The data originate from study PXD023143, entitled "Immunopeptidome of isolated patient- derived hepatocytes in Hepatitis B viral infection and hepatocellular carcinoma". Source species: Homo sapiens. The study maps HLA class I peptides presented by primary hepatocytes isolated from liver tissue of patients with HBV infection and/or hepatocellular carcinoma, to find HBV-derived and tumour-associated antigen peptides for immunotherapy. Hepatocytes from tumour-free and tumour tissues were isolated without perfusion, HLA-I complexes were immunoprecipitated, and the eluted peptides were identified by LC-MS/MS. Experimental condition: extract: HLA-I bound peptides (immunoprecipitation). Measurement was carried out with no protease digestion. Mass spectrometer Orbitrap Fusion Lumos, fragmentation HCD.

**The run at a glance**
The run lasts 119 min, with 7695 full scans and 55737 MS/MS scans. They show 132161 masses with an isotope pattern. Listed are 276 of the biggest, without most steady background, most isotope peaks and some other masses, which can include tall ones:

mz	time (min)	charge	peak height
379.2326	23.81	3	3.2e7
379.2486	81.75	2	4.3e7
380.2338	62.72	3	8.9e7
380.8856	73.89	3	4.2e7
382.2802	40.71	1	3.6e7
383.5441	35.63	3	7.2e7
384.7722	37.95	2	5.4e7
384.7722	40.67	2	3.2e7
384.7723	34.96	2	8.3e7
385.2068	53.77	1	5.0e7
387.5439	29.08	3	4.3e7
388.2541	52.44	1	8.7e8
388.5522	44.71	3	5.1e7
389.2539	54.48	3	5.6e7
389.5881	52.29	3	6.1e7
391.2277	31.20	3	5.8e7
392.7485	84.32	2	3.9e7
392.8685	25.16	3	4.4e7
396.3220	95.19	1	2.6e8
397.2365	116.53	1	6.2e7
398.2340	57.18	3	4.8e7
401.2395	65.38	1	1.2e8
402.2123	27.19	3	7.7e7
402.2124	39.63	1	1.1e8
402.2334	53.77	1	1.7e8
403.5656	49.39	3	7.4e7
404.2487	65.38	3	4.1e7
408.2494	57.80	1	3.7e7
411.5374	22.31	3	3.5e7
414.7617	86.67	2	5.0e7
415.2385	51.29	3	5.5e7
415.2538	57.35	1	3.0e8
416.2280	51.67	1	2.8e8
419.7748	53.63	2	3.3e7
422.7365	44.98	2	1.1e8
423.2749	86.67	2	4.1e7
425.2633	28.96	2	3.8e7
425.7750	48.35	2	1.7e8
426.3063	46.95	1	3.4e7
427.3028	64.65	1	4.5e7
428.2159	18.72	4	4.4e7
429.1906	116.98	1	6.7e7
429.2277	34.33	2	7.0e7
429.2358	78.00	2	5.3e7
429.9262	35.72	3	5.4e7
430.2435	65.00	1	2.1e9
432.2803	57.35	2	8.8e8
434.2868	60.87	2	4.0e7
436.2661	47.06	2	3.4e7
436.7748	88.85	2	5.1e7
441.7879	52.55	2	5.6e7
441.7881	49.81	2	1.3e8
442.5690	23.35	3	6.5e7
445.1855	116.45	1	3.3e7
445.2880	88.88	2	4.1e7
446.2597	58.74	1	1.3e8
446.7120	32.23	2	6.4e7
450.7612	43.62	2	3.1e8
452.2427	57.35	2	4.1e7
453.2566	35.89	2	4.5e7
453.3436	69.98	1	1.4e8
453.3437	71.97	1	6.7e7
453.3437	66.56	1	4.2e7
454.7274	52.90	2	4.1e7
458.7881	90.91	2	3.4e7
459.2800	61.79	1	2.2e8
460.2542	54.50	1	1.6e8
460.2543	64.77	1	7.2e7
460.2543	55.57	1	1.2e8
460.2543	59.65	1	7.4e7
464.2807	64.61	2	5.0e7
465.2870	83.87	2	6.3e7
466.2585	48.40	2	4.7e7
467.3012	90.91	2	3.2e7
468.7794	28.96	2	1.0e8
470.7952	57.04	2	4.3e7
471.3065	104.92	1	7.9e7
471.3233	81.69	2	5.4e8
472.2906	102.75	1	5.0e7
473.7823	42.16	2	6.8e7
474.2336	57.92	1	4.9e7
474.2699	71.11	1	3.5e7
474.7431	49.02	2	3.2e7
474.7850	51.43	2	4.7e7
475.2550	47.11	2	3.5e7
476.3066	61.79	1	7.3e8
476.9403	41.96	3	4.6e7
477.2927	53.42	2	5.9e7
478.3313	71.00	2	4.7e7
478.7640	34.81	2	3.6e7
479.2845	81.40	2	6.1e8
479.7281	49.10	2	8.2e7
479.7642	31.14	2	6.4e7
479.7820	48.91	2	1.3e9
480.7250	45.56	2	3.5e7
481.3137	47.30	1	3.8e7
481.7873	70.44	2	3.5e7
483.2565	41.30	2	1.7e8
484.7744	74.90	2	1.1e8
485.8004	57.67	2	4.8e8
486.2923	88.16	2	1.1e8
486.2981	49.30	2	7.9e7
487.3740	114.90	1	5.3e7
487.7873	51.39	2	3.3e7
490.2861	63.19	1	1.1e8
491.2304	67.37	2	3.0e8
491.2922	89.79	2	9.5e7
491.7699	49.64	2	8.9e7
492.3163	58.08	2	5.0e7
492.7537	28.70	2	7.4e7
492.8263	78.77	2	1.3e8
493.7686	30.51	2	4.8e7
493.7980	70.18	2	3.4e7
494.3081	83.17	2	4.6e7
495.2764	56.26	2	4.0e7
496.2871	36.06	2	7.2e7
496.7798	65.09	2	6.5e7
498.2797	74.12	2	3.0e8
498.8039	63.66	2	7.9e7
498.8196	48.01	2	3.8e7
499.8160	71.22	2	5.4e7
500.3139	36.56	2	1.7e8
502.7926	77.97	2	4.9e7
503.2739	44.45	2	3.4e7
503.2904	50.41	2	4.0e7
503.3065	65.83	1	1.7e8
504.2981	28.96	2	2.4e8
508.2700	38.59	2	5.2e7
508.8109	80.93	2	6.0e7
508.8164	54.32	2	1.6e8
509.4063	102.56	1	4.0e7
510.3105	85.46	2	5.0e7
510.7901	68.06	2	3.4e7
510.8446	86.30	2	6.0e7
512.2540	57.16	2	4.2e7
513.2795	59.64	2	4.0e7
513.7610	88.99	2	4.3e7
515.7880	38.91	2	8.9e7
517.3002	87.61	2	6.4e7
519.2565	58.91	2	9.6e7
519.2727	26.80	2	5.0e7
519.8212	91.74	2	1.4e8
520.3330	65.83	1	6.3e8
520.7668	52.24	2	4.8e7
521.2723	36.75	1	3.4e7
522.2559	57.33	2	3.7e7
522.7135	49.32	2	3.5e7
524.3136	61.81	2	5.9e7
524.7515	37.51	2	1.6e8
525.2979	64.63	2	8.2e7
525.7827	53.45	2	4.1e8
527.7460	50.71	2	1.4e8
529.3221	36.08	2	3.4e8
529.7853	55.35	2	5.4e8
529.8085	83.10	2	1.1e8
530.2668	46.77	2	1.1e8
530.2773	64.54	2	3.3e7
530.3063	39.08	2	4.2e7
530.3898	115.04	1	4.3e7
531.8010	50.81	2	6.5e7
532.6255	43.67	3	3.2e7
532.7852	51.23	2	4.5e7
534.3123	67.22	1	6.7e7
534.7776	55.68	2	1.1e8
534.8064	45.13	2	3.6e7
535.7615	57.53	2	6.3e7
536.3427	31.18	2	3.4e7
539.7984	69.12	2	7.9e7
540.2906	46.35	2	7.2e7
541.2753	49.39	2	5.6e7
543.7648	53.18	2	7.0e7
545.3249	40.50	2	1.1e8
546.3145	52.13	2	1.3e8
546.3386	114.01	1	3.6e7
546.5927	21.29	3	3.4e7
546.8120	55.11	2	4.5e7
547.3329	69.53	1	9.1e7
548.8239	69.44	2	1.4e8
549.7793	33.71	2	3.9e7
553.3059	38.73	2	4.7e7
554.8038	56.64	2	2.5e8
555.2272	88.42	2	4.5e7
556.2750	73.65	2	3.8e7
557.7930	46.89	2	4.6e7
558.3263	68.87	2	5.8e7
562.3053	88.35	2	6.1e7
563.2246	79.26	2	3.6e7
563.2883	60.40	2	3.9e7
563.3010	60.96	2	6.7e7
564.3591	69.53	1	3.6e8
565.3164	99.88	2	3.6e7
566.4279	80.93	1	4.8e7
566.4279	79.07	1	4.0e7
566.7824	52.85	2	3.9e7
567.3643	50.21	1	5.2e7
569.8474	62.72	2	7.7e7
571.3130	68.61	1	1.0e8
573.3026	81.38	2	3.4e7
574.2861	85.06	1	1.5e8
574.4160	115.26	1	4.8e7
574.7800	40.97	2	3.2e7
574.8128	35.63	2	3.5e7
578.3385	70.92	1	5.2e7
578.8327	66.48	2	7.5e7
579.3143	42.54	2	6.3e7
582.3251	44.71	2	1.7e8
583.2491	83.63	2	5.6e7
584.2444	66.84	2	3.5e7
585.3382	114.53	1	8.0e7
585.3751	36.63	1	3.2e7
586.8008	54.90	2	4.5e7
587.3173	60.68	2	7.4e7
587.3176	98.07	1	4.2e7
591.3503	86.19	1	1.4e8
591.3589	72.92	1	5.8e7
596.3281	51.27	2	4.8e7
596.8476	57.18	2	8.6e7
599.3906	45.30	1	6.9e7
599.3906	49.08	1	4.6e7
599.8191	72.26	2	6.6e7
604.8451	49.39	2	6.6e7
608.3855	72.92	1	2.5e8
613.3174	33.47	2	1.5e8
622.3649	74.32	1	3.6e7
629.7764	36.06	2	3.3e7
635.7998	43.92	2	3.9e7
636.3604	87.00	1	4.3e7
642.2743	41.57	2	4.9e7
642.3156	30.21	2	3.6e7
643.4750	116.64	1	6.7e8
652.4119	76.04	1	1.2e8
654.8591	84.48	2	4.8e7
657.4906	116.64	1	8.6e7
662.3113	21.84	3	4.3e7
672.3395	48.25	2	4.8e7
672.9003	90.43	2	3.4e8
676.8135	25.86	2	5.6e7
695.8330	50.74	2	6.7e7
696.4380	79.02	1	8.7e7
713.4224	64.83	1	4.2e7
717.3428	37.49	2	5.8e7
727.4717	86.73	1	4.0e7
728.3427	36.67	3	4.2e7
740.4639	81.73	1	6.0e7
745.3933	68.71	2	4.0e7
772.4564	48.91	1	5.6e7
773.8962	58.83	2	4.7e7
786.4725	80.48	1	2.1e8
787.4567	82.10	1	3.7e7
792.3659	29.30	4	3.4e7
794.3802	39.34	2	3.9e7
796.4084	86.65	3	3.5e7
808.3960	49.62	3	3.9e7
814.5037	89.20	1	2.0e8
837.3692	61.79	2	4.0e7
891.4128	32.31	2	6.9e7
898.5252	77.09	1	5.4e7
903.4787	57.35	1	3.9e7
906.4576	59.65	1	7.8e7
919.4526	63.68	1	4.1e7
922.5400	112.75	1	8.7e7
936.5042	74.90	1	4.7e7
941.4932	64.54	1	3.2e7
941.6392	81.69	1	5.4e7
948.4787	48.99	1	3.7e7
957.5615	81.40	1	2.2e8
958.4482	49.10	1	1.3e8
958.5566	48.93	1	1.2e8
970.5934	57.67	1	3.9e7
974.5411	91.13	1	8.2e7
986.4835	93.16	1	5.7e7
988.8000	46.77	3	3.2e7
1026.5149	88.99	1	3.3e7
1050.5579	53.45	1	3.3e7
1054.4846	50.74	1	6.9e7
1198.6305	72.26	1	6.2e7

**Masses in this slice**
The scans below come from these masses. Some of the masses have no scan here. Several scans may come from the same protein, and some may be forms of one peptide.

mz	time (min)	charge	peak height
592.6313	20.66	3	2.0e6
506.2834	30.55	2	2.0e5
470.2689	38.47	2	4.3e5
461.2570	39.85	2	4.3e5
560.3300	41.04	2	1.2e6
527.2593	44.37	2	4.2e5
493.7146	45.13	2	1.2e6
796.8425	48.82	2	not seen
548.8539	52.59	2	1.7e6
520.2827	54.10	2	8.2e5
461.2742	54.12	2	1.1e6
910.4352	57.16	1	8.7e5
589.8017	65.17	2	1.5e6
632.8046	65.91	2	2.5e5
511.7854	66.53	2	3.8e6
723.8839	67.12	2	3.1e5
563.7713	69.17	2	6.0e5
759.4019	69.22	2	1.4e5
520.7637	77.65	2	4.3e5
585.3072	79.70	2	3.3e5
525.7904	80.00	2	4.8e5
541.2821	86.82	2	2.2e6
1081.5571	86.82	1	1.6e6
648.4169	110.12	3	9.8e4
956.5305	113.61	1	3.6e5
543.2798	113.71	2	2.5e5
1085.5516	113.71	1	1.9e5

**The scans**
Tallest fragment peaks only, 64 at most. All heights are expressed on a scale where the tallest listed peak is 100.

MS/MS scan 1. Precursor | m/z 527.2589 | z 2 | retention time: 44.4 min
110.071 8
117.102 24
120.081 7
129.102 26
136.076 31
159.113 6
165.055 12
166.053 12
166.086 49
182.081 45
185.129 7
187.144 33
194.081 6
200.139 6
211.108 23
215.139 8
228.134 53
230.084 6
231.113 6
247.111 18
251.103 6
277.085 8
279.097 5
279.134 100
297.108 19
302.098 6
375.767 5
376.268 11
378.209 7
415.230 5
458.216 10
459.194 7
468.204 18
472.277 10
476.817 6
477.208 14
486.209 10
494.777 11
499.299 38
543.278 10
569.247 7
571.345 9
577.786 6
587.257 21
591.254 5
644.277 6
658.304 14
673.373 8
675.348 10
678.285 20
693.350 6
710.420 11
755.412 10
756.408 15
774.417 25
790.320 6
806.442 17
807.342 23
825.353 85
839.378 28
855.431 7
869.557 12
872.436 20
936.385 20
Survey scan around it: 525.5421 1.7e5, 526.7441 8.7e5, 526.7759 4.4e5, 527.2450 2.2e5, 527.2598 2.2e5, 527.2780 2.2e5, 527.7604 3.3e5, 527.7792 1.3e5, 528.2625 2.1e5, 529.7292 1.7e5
Interpretation: TLKEVGEDY
Estimated probability: 99%
Other contenders: none in contention
From: Rho guanine nucleotide exchange factor 12 (ARHGEF12, Q9NZN5)
Annotation: 136.076 [immonium Y]; 182.081 [y1]; 187.144 [a2]; 215.139 [b2]; 279.097 [y2-18]; 297.108 [y2]; 472.277 [b4]; 571.345 [b5]; 839.378 [y7]; 872.436 [b8]
Probably mixed in: VQFSNHTGY (2+), giving 228.134 [b2]; 477.208 [y4]; 591.254 [y5]; 678.285 [y6]; 825.353 [y7]

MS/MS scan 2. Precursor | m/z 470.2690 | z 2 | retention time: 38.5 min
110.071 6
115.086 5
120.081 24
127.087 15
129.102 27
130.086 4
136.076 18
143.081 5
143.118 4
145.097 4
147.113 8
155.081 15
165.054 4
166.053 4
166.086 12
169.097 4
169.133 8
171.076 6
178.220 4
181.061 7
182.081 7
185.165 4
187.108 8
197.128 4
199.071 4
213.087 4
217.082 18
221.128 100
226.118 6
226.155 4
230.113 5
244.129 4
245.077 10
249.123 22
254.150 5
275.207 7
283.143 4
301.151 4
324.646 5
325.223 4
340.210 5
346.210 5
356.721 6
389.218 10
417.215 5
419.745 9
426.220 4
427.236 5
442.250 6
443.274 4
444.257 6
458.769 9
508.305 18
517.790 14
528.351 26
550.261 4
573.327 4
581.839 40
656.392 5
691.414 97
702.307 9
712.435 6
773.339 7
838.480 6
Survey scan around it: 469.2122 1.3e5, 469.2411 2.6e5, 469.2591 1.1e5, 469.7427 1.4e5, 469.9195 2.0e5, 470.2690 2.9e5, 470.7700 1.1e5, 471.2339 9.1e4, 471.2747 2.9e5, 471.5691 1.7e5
Interpretation: TFYGPVKK
Estimated probability: 98%
Other contenders: none in contention
From: Cullin-3 (CUL3, Q13618)
Annotation: 120.081 [immonium F]; 127.087 [internal-GP-28]; 129.102 [y1-18]; 130.086 [y1-17]; 136.076 [immonium Y]; 147.113 [y1]; 155.081 [internal-GP]; 169.133 [internal-PV-28]; 197.128 [internal-PV]; 221.128 [a2]; 249.123 [b2]; 254.150 [internal-GPV]; 275.207 [y2]; 325.223 [internal-PVK]; 346.210 [y6(2+)]; 417.215 [internal-YGPV]; 419.745 [y7(2+)]; 528.351 [y5]; 691.414 [y6]; 838.480 [y7]

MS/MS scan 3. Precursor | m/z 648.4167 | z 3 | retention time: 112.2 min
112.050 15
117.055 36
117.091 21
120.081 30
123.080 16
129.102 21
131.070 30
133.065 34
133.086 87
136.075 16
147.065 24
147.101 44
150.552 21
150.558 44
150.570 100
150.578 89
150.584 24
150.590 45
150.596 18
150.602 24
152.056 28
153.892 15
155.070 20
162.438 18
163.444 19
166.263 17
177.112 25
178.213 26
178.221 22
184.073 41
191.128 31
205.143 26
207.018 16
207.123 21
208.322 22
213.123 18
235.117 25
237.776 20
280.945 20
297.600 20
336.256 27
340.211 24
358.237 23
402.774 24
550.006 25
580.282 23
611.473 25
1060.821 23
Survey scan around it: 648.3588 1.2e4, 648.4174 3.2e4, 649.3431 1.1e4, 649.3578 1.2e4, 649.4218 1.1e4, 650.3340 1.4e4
Interpretation: unidentified

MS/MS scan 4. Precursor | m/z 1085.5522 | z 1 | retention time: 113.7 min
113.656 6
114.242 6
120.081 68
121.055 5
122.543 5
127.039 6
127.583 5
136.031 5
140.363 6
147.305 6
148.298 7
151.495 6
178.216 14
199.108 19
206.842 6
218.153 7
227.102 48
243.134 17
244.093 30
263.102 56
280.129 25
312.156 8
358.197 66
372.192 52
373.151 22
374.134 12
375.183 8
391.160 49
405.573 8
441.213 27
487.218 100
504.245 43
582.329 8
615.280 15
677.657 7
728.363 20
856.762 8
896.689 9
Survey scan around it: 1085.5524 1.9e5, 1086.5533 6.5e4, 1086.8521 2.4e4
Interpretation: (pyro)-QLFDQIPEL
Estimated probability: 98%
Other contenders: none in contention
From: Bifunctional peptidase and arginyl-hydroxylase JMJD5 (KDM8, Q8N371)
Annotation: 120.081 [immonium F]; 243.134 [y2-18]; 358.197 [y3]; 372.192 [b3]; 391.160 [internal-FDQ]; 487.218 [b4]; 504.245 [internal-LFDQ]; 615.280 [b5]; 728.363 [b6]

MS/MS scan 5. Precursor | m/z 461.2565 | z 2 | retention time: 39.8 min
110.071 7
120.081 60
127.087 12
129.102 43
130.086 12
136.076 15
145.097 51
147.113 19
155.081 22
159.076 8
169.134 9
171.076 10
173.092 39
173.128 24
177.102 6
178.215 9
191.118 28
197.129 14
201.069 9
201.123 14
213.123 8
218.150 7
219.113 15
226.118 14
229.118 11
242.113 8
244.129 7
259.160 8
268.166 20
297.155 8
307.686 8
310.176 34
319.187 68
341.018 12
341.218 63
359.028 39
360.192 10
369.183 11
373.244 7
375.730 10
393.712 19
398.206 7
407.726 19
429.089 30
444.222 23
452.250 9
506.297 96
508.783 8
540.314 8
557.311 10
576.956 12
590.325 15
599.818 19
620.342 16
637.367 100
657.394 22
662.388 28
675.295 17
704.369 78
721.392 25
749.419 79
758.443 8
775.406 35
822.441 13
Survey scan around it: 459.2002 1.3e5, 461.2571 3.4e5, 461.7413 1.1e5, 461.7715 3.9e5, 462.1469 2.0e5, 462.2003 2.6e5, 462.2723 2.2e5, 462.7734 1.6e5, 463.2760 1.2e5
Interpretation: ATSGVPVYK
Estimated probability: 99%
Other contenders: none in contention
From: Choline transporter-like protein 5 (SLC44A5, Q8NCS7)
Annotation: 129.102 [y1-18]; 130.086 [y1-17]; 136.076 [immonium Y]; 145.097 [a2]; 147.113 [y1]; 155.081 [b2-18]; 173.092 [b2]; 226.118 [internal-SGV-18]; 242.113 [b3-18]; 244.129 [internal-SGV]; 310.176 [y2]; 360.192 [internal-PVY]; 398.206 [b5-18]; 452.250 [precursor-18(2+)]; 506.297 [y4]; 662.388 [y6]; 749.419 [y7]; 775.406 [b8]

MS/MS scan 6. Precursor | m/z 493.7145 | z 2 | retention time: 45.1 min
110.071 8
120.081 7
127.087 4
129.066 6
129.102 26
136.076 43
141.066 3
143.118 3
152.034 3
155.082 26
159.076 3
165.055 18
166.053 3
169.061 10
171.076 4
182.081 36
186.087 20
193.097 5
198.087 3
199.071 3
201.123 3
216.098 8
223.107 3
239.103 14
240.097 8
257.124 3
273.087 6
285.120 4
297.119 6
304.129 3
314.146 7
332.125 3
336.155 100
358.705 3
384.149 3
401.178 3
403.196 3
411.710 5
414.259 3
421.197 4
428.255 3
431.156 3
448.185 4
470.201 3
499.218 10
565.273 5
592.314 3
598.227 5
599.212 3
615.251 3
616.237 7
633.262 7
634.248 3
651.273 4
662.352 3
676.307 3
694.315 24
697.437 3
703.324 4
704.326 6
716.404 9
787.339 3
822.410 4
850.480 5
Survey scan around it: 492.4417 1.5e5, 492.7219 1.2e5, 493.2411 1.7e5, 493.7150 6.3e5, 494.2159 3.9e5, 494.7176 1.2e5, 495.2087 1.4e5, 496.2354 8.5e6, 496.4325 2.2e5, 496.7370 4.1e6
Interpretation: GQQSSYPGY
Estimated probability: 99%
Other contenders: none in contention
From: RNA-binding protein FUS (FUS, P35637)
Annotation: 127.087 [internal-PG-28]; 136.076 [immonium Y]; 155.082 [internal-PG]; 169.061 [b2-17]; 182.081 [y1]; 186.087 [b2]; 198.087 [internal-QS-18]; 216.098 [internal-QS]; 239.103 [y2]; 257.124 [internal-QQ]; 297.119 [b3-17]; 314.146 [b3]; 336.155 [y3]; 384.149 [b4-17]; 401.178 [b4]; 470.201 [b5-18]; 499.218 [y4]; 633.262 [b6-18]; 634.248 [b6-17]; 651.273 [b6]; 787.339 [b8-18]

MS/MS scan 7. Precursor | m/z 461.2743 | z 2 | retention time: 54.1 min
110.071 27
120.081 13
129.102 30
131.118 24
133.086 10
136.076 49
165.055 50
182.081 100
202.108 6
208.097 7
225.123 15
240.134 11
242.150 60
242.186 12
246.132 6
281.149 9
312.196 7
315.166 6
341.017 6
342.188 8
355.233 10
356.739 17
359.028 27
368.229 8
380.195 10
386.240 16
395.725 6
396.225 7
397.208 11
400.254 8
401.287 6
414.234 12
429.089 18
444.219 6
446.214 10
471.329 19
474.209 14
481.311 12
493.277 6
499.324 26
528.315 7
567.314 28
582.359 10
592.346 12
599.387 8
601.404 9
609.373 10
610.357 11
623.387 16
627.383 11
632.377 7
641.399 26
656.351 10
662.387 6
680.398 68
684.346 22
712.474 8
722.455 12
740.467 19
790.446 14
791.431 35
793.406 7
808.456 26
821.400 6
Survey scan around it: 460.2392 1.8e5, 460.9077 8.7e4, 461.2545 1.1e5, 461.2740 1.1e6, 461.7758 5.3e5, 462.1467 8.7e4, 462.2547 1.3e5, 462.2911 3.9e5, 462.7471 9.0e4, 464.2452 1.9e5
Interpretation: IQLKGTVY
Estimated probability: 99%
Other contenders: none in contention
From: Complement C5 (C5, P01031)
Annotation: 136.076 [immonium Y]; 182.081 [y1]; 225.123 [b2-17]; 242.150 [b2]; 242.186 [internal-LK]; 281.149 [y2]; 312.196 [b6-18(2+)]; 355.233 [b3]; 386.240 [internal-KGTV]; 395.725 [y7-18(2+)]; 400.254 [internal-LKGT]; 567.314 [y5]; 623.387 [b6-18]; 641.399 [b6]; 662.387 [y6-18]; 680.398 [y6]; 712.474 [a7]; 722.455 [b7-18]; 740.467 [b7]; 790.446 [y7-18]; 791.431 [y7-17]; 808.456 [y7]

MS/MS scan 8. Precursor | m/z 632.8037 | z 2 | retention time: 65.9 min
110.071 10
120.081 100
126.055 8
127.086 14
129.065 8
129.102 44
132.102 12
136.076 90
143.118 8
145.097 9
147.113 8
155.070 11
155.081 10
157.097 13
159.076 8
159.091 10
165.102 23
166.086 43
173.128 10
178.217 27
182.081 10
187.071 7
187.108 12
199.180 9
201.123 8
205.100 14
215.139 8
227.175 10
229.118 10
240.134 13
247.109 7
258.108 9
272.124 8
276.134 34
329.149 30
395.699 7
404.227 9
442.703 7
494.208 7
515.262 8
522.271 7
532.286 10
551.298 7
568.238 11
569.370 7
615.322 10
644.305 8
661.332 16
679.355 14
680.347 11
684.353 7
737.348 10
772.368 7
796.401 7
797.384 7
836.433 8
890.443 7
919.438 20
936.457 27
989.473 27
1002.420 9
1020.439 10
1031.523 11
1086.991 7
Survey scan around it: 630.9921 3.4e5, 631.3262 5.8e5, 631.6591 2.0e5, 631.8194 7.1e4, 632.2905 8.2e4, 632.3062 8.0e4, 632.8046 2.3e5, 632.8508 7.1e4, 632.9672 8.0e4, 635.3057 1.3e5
Interpretation: FQKFQQEYF
Estimated probability: 99%
Other contenders: none in contention
From: Active regulator of SIRT1 (RPS19BP1, Q86WX3)
Annotation: 120.081 [immonium F]; 136.076 [immonium Y]; 166.086 [y1]; 258.108 [internal-QE]; 276.134 [b2]; 329.149 [y2]; 395.699 [b6-17(2+)]; 404.227 [b3]; 532.286 [internal-QKFQ]; 551.298 [b4]; 568.238 [y4-18]; 679.355 [b5]; 919.438 [b7-17]; 936.457 [b7]; 989.473 [y7]

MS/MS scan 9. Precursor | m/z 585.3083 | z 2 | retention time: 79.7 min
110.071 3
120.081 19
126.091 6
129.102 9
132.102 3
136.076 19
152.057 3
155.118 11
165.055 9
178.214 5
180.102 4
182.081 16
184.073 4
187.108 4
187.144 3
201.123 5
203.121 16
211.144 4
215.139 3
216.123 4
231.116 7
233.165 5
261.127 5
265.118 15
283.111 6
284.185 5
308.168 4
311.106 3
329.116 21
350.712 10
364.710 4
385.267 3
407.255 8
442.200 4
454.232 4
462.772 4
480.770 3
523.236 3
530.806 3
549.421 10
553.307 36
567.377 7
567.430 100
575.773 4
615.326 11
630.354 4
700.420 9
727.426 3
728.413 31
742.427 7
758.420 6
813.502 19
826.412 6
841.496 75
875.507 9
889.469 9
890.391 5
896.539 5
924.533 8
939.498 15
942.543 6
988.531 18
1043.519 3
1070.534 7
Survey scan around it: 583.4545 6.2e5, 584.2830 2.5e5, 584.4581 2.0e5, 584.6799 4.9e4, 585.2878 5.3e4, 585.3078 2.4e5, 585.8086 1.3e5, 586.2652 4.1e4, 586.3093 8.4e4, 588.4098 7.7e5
Interpretation: VMIRDILM(ox)Y
Estimated probability: 99%
Other contenders: none in contention
From: Cullin-3 (CUL3, Q13618)
Annotation: 136.076 [immonium Y]; 182.081 [y1]; 203.121 [a2]; 231.116 [b2]; 265.118 [y2-64]; 308.168 [b5(2+)]; 311.106 [y2-18]; 329.116 [y2]; 364.710 [b6(2+)]; 442.200 [y3]; 553.307 [precursor-64(2+)]; 615.326 [b5]; 700.420 [a6]; 728.413 [b6]; 813.502 [a7]; 826.412 [y6]; 841.496 [b7]; 924.533 [b8-64]; 939.498 [y7]; 988.531 [b8]; 1070.534 [y8]

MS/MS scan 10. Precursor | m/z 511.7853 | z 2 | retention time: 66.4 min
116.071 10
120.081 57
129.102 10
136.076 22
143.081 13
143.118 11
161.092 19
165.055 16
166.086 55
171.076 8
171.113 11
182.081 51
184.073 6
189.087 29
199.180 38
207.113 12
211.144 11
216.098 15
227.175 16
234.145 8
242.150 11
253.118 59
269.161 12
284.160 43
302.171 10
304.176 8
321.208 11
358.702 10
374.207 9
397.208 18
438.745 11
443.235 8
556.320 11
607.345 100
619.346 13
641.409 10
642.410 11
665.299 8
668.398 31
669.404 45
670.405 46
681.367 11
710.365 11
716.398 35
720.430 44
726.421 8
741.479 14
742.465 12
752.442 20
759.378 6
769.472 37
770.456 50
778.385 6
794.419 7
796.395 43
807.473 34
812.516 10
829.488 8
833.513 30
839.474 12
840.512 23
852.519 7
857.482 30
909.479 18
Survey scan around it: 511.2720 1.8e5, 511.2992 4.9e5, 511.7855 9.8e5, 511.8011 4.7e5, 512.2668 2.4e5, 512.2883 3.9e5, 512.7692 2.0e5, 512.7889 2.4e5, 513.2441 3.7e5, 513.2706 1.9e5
Interpretation: SQARLLTSF
Estimated probability: 99%
Other contenders: none in contention
From: Amino acid transporter heavy chain SLC3A2 (SLC3A2, P08195)
Annotation: 120.081 [immonium F]; 166.086 [y1]; 216.098 [b2]; 253.118 [y2]; 284.160 [internal-LTS-18]; 302.171 [internal-LTS]; 443.235 [b4]; 556.320 [b5]; 641.409 [a6]; 669.404 [b6]; 752.442 [b7-18]; 770.456 [b7]; 807.473 [y7]; 829.488 [a8]; 839.474 [b8-18]; 857.482 [b8]

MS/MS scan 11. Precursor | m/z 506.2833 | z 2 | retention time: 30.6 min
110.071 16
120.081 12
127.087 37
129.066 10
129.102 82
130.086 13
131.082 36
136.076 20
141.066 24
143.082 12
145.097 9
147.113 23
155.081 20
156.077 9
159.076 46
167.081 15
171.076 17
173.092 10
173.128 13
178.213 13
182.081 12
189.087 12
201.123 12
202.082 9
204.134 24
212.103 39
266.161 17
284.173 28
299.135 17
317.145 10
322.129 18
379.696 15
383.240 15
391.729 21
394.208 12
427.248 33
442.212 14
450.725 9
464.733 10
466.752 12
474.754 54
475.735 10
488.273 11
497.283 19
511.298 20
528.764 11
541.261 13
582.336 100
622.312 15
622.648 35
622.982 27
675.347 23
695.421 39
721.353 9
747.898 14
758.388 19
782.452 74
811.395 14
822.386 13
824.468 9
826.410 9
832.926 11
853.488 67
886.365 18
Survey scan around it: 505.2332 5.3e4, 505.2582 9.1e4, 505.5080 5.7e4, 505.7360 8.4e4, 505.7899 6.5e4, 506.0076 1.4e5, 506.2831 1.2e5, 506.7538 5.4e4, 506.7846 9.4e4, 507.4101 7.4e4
Interpretation: GTASLAQVHK
Estimated probability: 99%
Other contenders: none in contention
From: AarF domain-containing protein kinase 1 (ADCK1, Q86TW2)
Annotation: 110.071 [immonium H]; 129.102 [y1-18]; 130.086 [y1-17]; 131.082 [a2]; 141.066 [b2-18]; 145.097 [internal-TA-28]; 147.113 [y1]; 155.081 [internal-TA-18]; 159.076 [b2]; 173.092 [internal-TA]; 173.128 [internal-SL-28]; 201.123 [internal-SL]; 212.103 [b3-18]; 266.161 [y2-18]; 284.173 [y2]; 299.135 [b4-18]; 317.145 [b4]; 383.240 [y3]; 391.729 [y7(2+)]; 427.248 [y8(2+)]; 497.283 [precursor-18(2+)]; 511.298 [y4]; 582.336 [y5]; 695.421 [y6]; 782.452 [y7]; 853.488 [y8]

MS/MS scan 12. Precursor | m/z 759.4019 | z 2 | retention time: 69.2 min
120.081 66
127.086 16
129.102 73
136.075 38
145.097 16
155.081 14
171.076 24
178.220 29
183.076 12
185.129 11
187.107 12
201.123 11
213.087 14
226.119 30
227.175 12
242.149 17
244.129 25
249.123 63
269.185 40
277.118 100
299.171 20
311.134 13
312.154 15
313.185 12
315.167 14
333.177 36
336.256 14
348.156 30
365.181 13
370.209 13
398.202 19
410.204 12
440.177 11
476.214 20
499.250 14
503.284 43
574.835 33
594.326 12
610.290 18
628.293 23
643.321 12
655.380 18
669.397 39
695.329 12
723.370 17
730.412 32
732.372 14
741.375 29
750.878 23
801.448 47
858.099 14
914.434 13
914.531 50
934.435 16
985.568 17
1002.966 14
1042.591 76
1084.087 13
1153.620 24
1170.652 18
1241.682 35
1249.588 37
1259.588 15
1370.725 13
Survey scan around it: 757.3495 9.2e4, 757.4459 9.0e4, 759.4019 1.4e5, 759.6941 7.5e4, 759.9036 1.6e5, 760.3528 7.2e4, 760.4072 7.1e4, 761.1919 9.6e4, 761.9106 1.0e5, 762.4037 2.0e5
Interpretation: FEAQGALANIAVDKA
Estimated probability: 99%
Other contenders: none in contention
From: HLA class II histocompatibility antigen, DR alpha chain (HLA-DRA, P01903)
Annotation: 120.081 [immonium F]; 185.129 [internal-AL]; 201.123 [y2-17]; 242.149 [internal-GAL]; 244.129 [internal-DK]; 249.123 [a2]; 277.118 [b2]; 299.171 [internal-LAN]; 313.185 [internal-GALA]; 315.167 [y3-18]; 333.177 [y3]; 348.156 [b3]; 370.209 [internal-QGAL]; 476.214 [b4]; 503.284 [y5]; 730.412 [y7]; 801.448 [y8]; 914.531 [y9]; 985.568 [y10]; 1042.591 [y11]; 1153.620 [y12-17]; 1170.652 [y12]; 1241.682 [y13]; 1370.725 [y14]

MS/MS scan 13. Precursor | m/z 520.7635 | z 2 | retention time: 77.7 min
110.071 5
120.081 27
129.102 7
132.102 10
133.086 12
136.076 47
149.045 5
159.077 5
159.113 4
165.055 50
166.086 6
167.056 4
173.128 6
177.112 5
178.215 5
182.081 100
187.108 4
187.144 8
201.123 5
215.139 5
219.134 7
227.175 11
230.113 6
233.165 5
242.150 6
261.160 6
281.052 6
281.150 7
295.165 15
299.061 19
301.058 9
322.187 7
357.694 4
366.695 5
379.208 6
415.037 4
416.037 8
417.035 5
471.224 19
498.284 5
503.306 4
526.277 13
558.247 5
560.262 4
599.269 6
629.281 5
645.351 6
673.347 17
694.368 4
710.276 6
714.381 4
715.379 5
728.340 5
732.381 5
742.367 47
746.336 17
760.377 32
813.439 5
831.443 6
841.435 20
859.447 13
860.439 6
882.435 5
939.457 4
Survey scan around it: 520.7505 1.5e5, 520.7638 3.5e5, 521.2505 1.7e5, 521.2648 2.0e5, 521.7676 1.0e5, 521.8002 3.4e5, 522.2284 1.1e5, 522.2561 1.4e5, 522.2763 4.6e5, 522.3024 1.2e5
Interpretation: IAHGFFSVY
Estimated probability: 99%
Other contenders: none in contention
From: Choline transporter-like protein 5 (SLC44A5, Q8NCS7) (or a close relative)
Annotation: 110.071 [immonium H]; 120.081 [immonium F]; 136.076 [immonium Y]; 159.113 [internal-SV-28]; 182.081 [y1]; 187.108 [internal-SV]; 281.150 [y2]; 322.187 [b3]; 379.208 [b4]; 498.284 [a5]; 526.277 [b5]; 645.351 [a6]; 673.347 [b6]; 732.381 [a7]; 742.367 [b7-18]; 760.377 [b7]; 841.435 [b8-18]; 859.447 [b8]

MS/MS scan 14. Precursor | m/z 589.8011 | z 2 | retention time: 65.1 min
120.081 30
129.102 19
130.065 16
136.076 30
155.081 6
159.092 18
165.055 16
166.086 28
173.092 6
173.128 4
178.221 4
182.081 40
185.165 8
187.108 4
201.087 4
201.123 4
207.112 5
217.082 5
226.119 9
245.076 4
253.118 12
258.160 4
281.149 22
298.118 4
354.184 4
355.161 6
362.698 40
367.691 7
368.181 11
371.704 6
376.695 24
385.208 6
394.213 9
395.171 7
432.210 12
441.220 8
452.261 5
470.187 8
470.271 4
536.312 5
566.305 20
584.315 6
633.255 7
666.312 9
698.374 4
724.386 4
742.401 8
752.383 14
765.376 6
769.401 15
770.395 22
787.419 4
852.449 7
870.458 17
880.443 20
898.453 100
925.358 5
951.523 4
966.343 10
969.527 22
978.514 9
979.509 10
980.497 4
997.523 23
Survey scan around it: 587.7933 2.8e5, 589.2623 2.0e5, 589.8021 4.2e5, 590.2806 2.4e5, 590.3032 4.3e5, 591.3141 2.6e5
Interpretation: EALRNWQVY
Estimated probability: 99%
Other contenders: none in contention
From: Rhomboid domain-containing protein 2 (RHBDD2, Q6NTF9)
Annotation: 136.076 [immonium Y]; 159.092 [immonium W]; 173.092 [a2]; 182.081 [y1]; 201.087 [b2]; 281.149 [y2]; 376.695 [b6-18(2+)]; 441.220 [b7-17(2+)]; 452.261 [b4-18]; 470.271 [b4]; 566.305 [b5-18]; 584.315 [b5]; 742.401 [a6]; 752.383 [b6-18]; 770.395 [b6]; 870.458 [a7]; 880.443 [b7-18]; 898.453 [b7]; 969.527 [a8]; 978.514 [y7]; 979.509 [b8-18]; 980.497 [b8-17]; 997.523 [b8]

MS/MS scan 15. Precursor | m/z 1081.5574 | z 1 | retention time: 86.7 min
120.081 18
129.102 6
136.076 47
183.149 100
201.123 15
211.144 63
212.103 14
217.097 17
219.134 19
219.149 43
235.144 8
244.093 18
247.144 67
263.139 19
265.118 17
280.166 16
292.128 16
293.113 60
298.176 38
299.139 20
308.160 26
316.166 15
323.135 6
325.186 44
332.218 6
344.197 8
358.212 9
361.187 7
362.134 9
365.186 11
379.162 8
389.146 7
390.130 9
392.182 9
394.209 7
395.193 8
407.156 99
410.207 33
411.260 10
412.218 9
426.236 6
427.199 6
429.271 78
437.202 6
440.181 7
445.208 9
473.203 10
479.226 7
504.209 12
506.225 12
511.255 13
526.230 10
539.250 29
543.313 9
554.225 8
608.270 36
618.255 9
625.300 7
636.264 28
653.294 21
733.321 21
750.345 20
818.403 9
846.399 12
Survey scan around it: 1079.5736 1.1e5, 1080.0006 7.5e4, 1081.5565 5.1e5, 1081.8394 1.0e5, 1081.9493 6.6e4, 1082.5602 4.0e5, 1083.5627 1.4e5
Interpretation: FVYENPISL
Estimated probability: 99%
Other contenders: none in contention
From: Rhomboid domain-containing protein 2 (RHBDD2, Q6NTF9)
Annotation: 120.081 [immonium F]; 136.076 [immonium Y]; 201.123 [y2-18]; 219.134 [y2]; 219.149 [a2]; 247.144 [b2]; 280.166 [internal-PIS-18]; 298.176 [internal-PIS]; 325.186 [internal-NPI]; 332.218 [y3]; 389.146 [internal-YEN-18]; 392.182 [internal-VYE]; 407.156 [internal-YEN]; 410.207 [b3]; 411.260 [y4-18]; 412.218 [internal-NPIS]; 429.271 [y4]; 504.209 [internal-YENP]; 506.225 [internal-VYEN]; 511.255 [a4]; 539.250 [b4]; 543.313 [y5]; 625.300 [a5]; 636.264 [b5-17]; 653.294 [b5]; 733.321 [b6-17]; 750.345 [b6]; 846.399 [b7-17]

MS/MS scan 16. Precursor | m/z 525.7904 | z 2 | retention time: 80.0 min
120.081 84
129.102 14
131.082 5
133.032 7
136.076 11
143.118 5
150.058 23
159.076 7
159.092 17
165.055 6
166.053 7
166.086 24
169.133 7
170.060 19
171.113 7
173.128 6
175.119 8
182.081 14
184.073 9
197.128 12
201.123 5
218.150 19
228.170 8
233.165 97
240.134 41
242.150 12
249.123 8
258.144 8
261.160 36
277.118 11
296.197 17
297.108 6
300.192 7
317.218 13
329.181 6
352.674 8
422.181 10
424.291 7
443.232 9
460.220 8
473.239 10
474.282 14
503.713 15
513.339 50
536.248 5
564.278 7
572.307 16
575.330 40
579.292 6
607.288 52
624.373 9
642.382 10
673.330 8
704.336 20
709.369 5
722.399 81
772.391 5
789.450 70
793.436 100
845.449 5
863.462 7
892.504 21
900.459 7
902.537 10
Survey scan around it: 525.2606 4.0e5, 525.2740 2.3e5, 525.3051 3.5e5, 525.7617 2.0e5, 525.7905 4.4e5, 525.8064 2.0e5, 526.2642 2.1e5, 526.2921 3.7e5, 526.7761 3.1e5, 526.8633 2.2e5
Interpretation: GTVAFTWLR
Estimated probability: 99%
Other contenders: none in contention
From: Ferroportin (SLC40A1, Q9NP59)
Annotation: 120.081 [immonium F]; 131.082 [a2]; 159.076 [b2]; 159.092 [immonium W]; 175.119 [y1]; 240.134 [b3-18]; 258.144 [b3]; 329.181 [b4]; 474.282 [y3]; 575.330 [y4]; 722.399 [y5]; 793.436 [y6]; 892.504 [y7]
Probably mixed in: FLFEPVVKA (2+), giving 218.150 [y2]; 261.160 [b2]; 317.218 [y3]; 513.339 [y5]; 642.382 [y6]; 789.450 [y7]; 902.537 [y8]

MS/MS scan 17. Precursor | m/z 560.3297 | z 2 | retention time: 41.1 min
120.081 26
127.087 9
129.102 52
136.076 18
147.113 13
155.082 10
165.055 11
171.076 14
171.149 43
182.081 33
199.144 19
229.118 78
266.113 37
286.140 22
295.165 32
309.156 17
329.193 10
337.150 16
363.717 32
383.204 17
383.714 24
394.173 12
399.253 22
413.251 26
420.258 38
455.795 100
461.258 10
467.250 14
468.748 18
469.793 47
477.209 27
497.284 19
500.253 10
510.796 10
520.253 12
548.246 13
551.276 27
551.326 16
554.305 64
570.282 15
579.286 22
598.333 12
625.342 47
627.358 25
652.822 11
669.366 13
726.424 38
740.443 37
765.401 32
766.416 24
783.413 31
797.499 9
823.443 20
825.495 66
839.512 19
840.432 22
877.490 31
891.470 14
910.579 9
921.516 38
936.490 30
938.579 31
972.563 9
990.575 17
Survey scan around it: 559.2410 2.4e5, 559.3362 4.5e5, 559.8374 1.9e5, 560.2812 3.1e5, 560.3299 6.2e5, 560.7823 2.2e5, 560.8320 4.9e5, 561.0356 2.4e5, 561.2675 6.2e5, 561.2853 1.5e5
Interpretation: VVKRQDVLY
Estimated probability: 99%
Other contenders: none in contention
From: Rho guanine nucleotide exchange factor 18 (ARHGEF18, Q6ZSZ5)
Annotation: 136.076 [immonium Y]; 171.149 [a2]; 182.081 [y1]; 199.144 [b2]; 295.165 [y2]; 363.717 [b6(2+)]; 413.251 [b7(2+)]; 461.258 [y7(2+)]; 469.793 [b8(2+)]; 510.796 [y8(2+)]; 551.326 [precursor-18(2+)]; 726.424 [b6]; 797.499 [a7]; 825.495 [b7]; 910.579 [a8]; 921.516 [y7]; 938.579 [b8]

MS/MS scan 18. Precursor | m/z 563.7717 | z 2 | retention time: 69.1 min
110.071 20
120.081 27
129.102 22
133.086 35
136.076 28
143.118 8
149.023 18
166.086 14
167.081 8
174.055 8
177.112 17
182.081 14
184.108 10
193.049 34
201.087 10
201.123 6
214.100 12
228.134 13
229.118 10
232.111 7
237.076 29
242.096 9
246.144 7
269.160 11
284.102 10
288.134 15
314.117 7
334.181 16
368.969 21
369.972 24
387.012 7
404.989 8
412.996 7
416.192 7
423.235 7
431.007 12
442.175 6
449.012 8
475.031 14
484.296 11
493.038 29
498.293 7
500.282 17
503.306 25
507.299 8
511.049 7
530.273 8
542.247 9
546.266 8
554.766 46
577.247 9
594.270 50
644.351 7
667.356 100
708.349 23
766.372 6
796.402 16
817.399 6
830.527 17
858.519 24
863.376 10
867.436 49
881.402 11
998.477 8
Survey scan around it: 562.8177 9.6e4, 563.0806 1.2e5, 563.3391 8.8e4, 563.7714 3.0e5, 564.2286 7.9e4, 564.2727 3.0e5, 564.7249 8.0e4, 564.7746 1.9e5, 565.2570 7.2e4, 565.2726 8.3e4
Interpretation: QMAEPFRTF
Estimated probability: 99%
Other contenders: none in contention
From: Ferroportin (SLC40A1, Q9NP59)
Annotation: 120.081 [immonium F]; 166.086 [y1]; 232.111 [a2]; 242.096 [b2-18]; 314.117 [b3-17]; 334.181 [y5(2+)]; 423.235 [y3]; 442.175 [b4-18]; 530.273 [internal-EPFR]; 554.766 [precursor-18(2+)]; 667.356 [y5]; 796.402 [y6]; 867.436 [y7]; 998.477 [y8]

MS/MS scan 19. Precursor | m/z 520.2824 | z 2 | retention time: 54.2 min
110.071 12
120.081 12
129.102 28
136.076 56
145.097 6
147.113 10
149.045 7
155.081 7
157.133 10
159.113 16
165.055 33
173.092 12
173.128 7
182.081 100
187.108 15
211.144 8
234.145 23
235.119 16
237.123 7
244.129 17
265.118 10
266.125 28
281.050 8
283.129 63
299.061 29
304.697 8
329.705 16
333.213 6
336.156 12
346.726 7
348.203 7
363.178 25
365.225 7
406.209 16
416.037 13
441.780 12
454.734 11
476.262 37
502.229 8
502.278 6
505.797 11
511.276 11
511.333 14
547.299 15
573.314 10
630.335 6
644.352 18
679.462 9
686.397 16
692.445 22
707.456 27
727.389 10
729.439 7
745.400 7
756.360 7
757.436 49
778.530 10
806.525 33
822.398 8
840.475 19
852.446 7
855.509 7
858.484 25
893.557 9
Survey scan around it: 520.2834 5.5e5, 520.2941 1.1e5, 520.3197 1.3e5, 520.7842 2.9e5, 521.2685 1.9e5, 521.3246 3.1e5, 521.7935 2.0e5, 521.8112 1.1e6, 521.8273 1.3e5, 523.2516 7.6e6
Interpretation: LPHQPLATY
Estimated probability: 99%
Other contenders: none in contention
From: POU domain class 2-associating factor 1 (POU2AF1, Q16633)
Annotation: 110.071 [immonium H]; 136.076 [immonium Y]; 145.097 [internal-AT-28]; 155.081 [internal-AT-18]; 173.092 [internal-AT]; 182.081 [y1]; 211.144 [b2]; 235.119 [internal-PH]; 265.118 [y2-18]; 266.125 [internal-HQ]; 283.129 [y2]; 336.156 [y3-18]; 348.203 [b3]; 363.178 [internal-PHQ]; 406.209 [y7-18(2+)]; 454.734 [y8-18(2+)]; 476.262 [b4]; 511.276 [precursor-18(2+)]; 573.314 [b5]; 644.352 [internal-PHQPLA]; 686.397 [b6]; 729.439 [a7]; 757.436 [b7]; 840.475 [b8-18]; 858.484 [b8]

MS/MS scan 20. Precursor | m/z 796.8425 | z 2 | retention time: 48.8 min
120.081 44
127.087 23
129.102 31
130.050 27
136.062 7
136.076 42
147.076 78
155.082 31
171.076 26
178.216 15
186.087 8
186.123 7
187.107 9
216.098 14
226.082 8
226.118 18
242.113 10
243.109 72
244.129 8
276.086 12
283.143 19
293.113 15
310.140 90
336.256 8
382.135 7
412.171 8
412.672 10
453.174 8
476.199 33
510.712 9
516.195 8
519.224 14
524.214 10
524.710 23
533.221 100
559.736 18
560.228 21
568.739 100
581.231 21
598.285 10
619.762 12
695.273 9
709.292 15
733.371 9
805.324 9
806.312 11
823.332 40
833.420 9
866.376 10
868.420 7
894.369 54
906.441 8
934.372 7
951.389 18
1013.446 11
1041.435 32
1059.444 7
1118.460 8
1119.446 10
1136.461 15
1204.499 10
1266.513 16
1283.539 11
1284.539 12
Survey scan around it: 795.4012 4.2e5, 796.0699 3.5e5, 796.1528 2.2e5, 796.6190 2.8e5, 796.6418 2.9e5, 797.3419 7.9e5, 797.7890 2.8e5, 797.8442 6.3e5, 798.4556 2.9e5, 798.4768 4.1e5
Interpretation: unknown

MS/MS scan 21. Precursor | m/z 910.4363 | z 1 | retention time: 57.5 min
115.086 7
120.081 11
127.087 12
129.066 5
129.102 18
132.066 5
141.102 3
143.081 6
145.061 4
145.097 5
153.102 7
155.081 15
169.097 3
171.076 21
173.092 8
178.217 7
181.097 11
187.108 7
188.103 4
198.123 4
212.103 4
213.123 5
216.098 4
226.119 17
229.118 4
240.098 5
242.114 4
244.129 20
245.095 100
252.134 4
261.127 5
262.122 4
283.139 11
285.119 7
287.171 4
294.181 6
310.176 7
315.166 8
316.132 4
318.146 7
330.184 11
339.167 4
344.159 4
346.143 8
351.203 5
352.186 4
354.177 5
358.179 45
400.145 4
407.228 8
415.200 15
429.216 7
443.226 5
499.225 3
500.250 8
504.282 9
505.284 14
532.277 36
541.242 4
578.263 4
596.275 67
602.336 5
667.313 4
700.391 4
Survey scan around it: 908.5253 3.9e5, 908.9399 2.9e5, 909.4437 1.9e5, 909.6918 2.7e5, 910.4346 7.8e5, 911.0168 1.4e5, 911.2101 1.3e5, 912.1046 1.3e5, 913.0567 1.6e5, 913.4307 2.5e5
Interpretation: TAAAPM(ox)IGY
Estimated probability: 99%
Other contenders: none in contention
From: Probable ATP-dependent RNA helicase DDX5 (DDX5, P17844)
Annotation: 145.097 [a2]; 173.092 [b2]; 244.129 [b3]; 287.171 [a4]; 315.166 [b4]; 352.186 [y3]; 499.225 [y4]; 532.277 [y5-64]; 541.242 [b6-18]; 596.275 [y5]; 667.313 [y6]

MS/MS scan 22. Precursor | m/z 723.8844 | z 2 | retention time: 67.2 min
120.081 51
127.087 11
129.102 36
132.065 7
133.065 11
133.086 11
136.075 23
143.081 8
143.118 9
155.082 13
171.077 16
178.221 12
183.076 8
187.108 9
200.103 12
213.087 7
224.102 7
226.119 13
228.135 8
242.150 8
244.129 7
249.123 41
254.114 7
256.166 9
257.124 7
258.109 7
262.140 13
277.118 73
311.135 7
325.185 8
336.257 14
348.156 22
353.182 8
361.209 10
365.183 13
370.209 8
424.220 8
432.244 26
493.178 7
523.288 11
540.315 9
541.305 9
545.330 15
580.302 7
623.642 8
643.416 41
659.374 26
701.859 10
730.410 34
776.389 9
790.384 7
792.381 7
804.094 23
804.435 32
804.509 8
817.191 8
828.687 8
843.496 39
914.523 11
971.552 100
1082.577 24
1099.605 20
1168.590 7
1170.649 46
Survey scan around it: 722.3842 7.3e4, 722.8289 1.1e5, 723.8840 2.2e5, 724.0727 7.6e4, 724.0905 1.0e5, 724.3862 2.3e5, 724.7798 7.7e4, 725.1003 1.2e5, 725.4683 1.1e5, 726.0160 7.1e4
Relative to scan 12, the neutral mass is about 71.03 Da lighter. The peaks in common include scan 12's b2 and b3. Moved by the same mass: scan 12's y3 to 262.140 (y2 here), y5 to 432.244 (y4 here), y7 to 659.374 (y6 here), y8 to 730.410 (y7 here), y9 to 843.496 (y8 here).
Interpretation: FEAQGALANIAVDK
Estimated probability: 99%
Other contenders: none in contention
From: HLA class II histocompatibility antigen, DR alpha chain (HLA-DRA, P01903)
Annotation: 120.081 [immonium F]; 129.102 [y1-18]; 200.103 [internal-AQ]; 228.135 [internal-NI]; 242.150 [internal-GAL]; 244.129 [y2-18]; 249.123 [a2]; 256.166 [internal-ALA]; 257.124 [internal-AQG]; 262.140 [y2]; 277.118 [b2]; 348.156 [b3]; 361.209 [y3]; 370.209 [internal-QGAL]; 432.244 [y4]; 541.305 [y11-18(2+)]; 545.330 [y5]; 659.374 [y6]; 730.410 [y7]; 843.496 [y8]; 914.523 [y9]; 971.552 [y10]; 1082.577 [y11-17]; 1099.605 [y11]; 1168.590 [b12-17]; 1170.649 [y12]

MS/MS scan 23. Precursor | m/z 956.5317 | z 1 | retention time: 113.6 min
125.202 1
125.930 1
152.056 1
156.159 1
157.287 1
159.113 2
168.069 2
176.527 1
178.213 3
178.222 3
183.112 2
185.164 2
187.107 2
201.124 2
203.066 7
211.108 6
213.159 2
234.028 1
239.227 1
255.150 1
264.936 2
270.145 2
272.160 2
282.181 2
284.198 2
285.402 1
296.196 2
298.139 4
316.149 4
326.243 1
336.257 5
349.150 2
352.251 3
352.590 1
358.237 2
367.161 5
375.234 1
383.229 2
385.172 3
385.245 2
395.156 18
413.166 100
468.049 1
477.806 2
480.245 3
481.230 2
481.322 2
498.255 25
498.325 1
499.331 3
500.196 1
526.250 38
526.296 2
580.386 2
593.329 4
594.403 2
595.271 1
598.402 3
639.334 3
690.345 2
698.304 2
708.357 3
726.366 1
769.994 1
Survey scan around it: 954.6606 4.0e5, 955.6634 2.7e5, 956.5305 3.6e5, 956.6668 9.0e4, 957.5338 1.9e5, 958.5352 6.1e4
Interpretation: (pyro)-QVSDLISVL
Estimated probability: 99%
Other contenders: none in contention
From: Probable ATP-dependent RNA helicase DDX5 (DDX5, P17844)
Annotation: 159.113 [internal-VS-28]; 183.112 [a2]; 187.107 [internal-VS]; 201.124 [internal-IS]; 203.066 [internal-SD]; 211.108 [b2]; 213.159 [y2-18]; 270.145 [a3]; 298.139 [b3]; 316.149 [internal-SDL]; 385.172 [a4]; 395.156 [b4-18]; 413.166 [b4]; 498.255 [a5]; 526.250 [b5]; 639.334 [b6]; 708.357 [b7-18]; 726.366 [b7]

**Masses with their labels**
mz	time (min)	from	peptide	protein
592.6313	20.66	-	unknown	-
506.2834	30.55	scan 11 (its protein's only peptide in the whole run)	GTASLAQVHK	ADCK1 (rests on one peptide)
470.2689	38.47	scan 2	TFYGPVKK	CUL3
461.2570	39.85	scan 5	ATSGVPVYK	SLC44A5
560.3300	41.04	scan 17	VVKRQDVLY	ARHGEF18
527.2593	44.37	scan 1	TLKEVGEDY	ARHGEF12
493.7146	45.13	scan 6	GQQSSYPGY	FUS
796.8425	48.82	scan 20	unknown	-
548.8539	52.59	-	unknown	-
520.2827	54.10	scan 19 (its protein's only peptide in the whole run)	LPHQPLATY	POU2AF1 (rests on one peptide)
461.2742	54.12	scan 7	IQLKGTVY	C5
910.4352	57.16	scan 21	TAAAPM(ox)IGY	DDX5
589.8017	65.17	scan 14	EALRNWQVY	RHBDD2
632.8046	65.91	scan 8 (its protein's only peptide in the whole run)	FQKFQQEYF	RPS19BP1 (rests on one peptide)
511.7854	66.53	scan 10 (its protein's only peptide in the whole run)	SQARLLTSF	SLC3A2 (rests on one peptide)
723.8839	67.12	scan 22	FEAQGALANIAVDK	HLA-DRA
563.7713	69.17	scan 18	QMAEPFRTF	SLC40A1
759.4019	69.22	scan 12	FEAQGALANIAVDKA	HLA-DRA
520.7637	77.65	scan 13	IAHGFFSVY	SLC44A5 (or a close relative)
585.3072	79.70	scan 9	VMIRDILM(ox)Y	CUL3
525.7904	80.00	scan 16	GTVAFTWLR	SLC40A1
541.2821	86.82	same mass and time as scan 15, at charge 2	FVYENPISL	RHBDD2
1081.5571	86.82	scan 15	FVYENPISL	RHBDD2
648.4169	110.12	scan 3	unknown	-
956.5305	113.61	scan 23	(pyro)-QVSDLISVL	DDX5
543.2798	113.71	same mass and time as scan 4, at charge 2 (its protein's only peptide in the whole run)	(pyro)-QLFDQIPEL	KDM8 (rests on one peptide)
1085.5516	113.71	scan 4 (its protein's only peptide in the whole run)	(pyro)-QLFDQIPEL	KDM8 (rests on one peptide)

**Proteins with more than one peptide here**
- Scans 2 and 9: 2 peptides of Cullin-3 (CUL3, Q13618). These scans cover residues 117-125 and 562-569 of its 768 residues.
- Scans 5 and 13: 2 peptides of Choline transporter-like protein 5 (SLC44A5, Q8NCS7). These scans cover residues 396-404 and 663-671 of its 719 residues. 1 of the peptides could also come from a close relative.
- Scans 12 and 22: 2 peptides of HLA class II histocompatibility antigen, DR alpha chain (HLA-DRA, P01903). These scans cover residues 79-93 of its 254 residues.
- Scans 14 and 15: 2 peptides of Rhomboid domain-containing protein 2 (RHBDD2, Q6NTF9). These scans cover residues 53-61 and 68-76 of its 364 residues.
- Scans 16 and 18: 2 peptides of Ferroportin (SLC40A1, Q9NP59). These scans cover residues 287-295 and 356-364 of its 571 residues.
- Scans 21 and 23: 2 peptides of Probable ATP-dependent RNA helicase DDX5 (DDX5, P17844). These scans cover residues 452-460 and 598-606 of its 614 residues.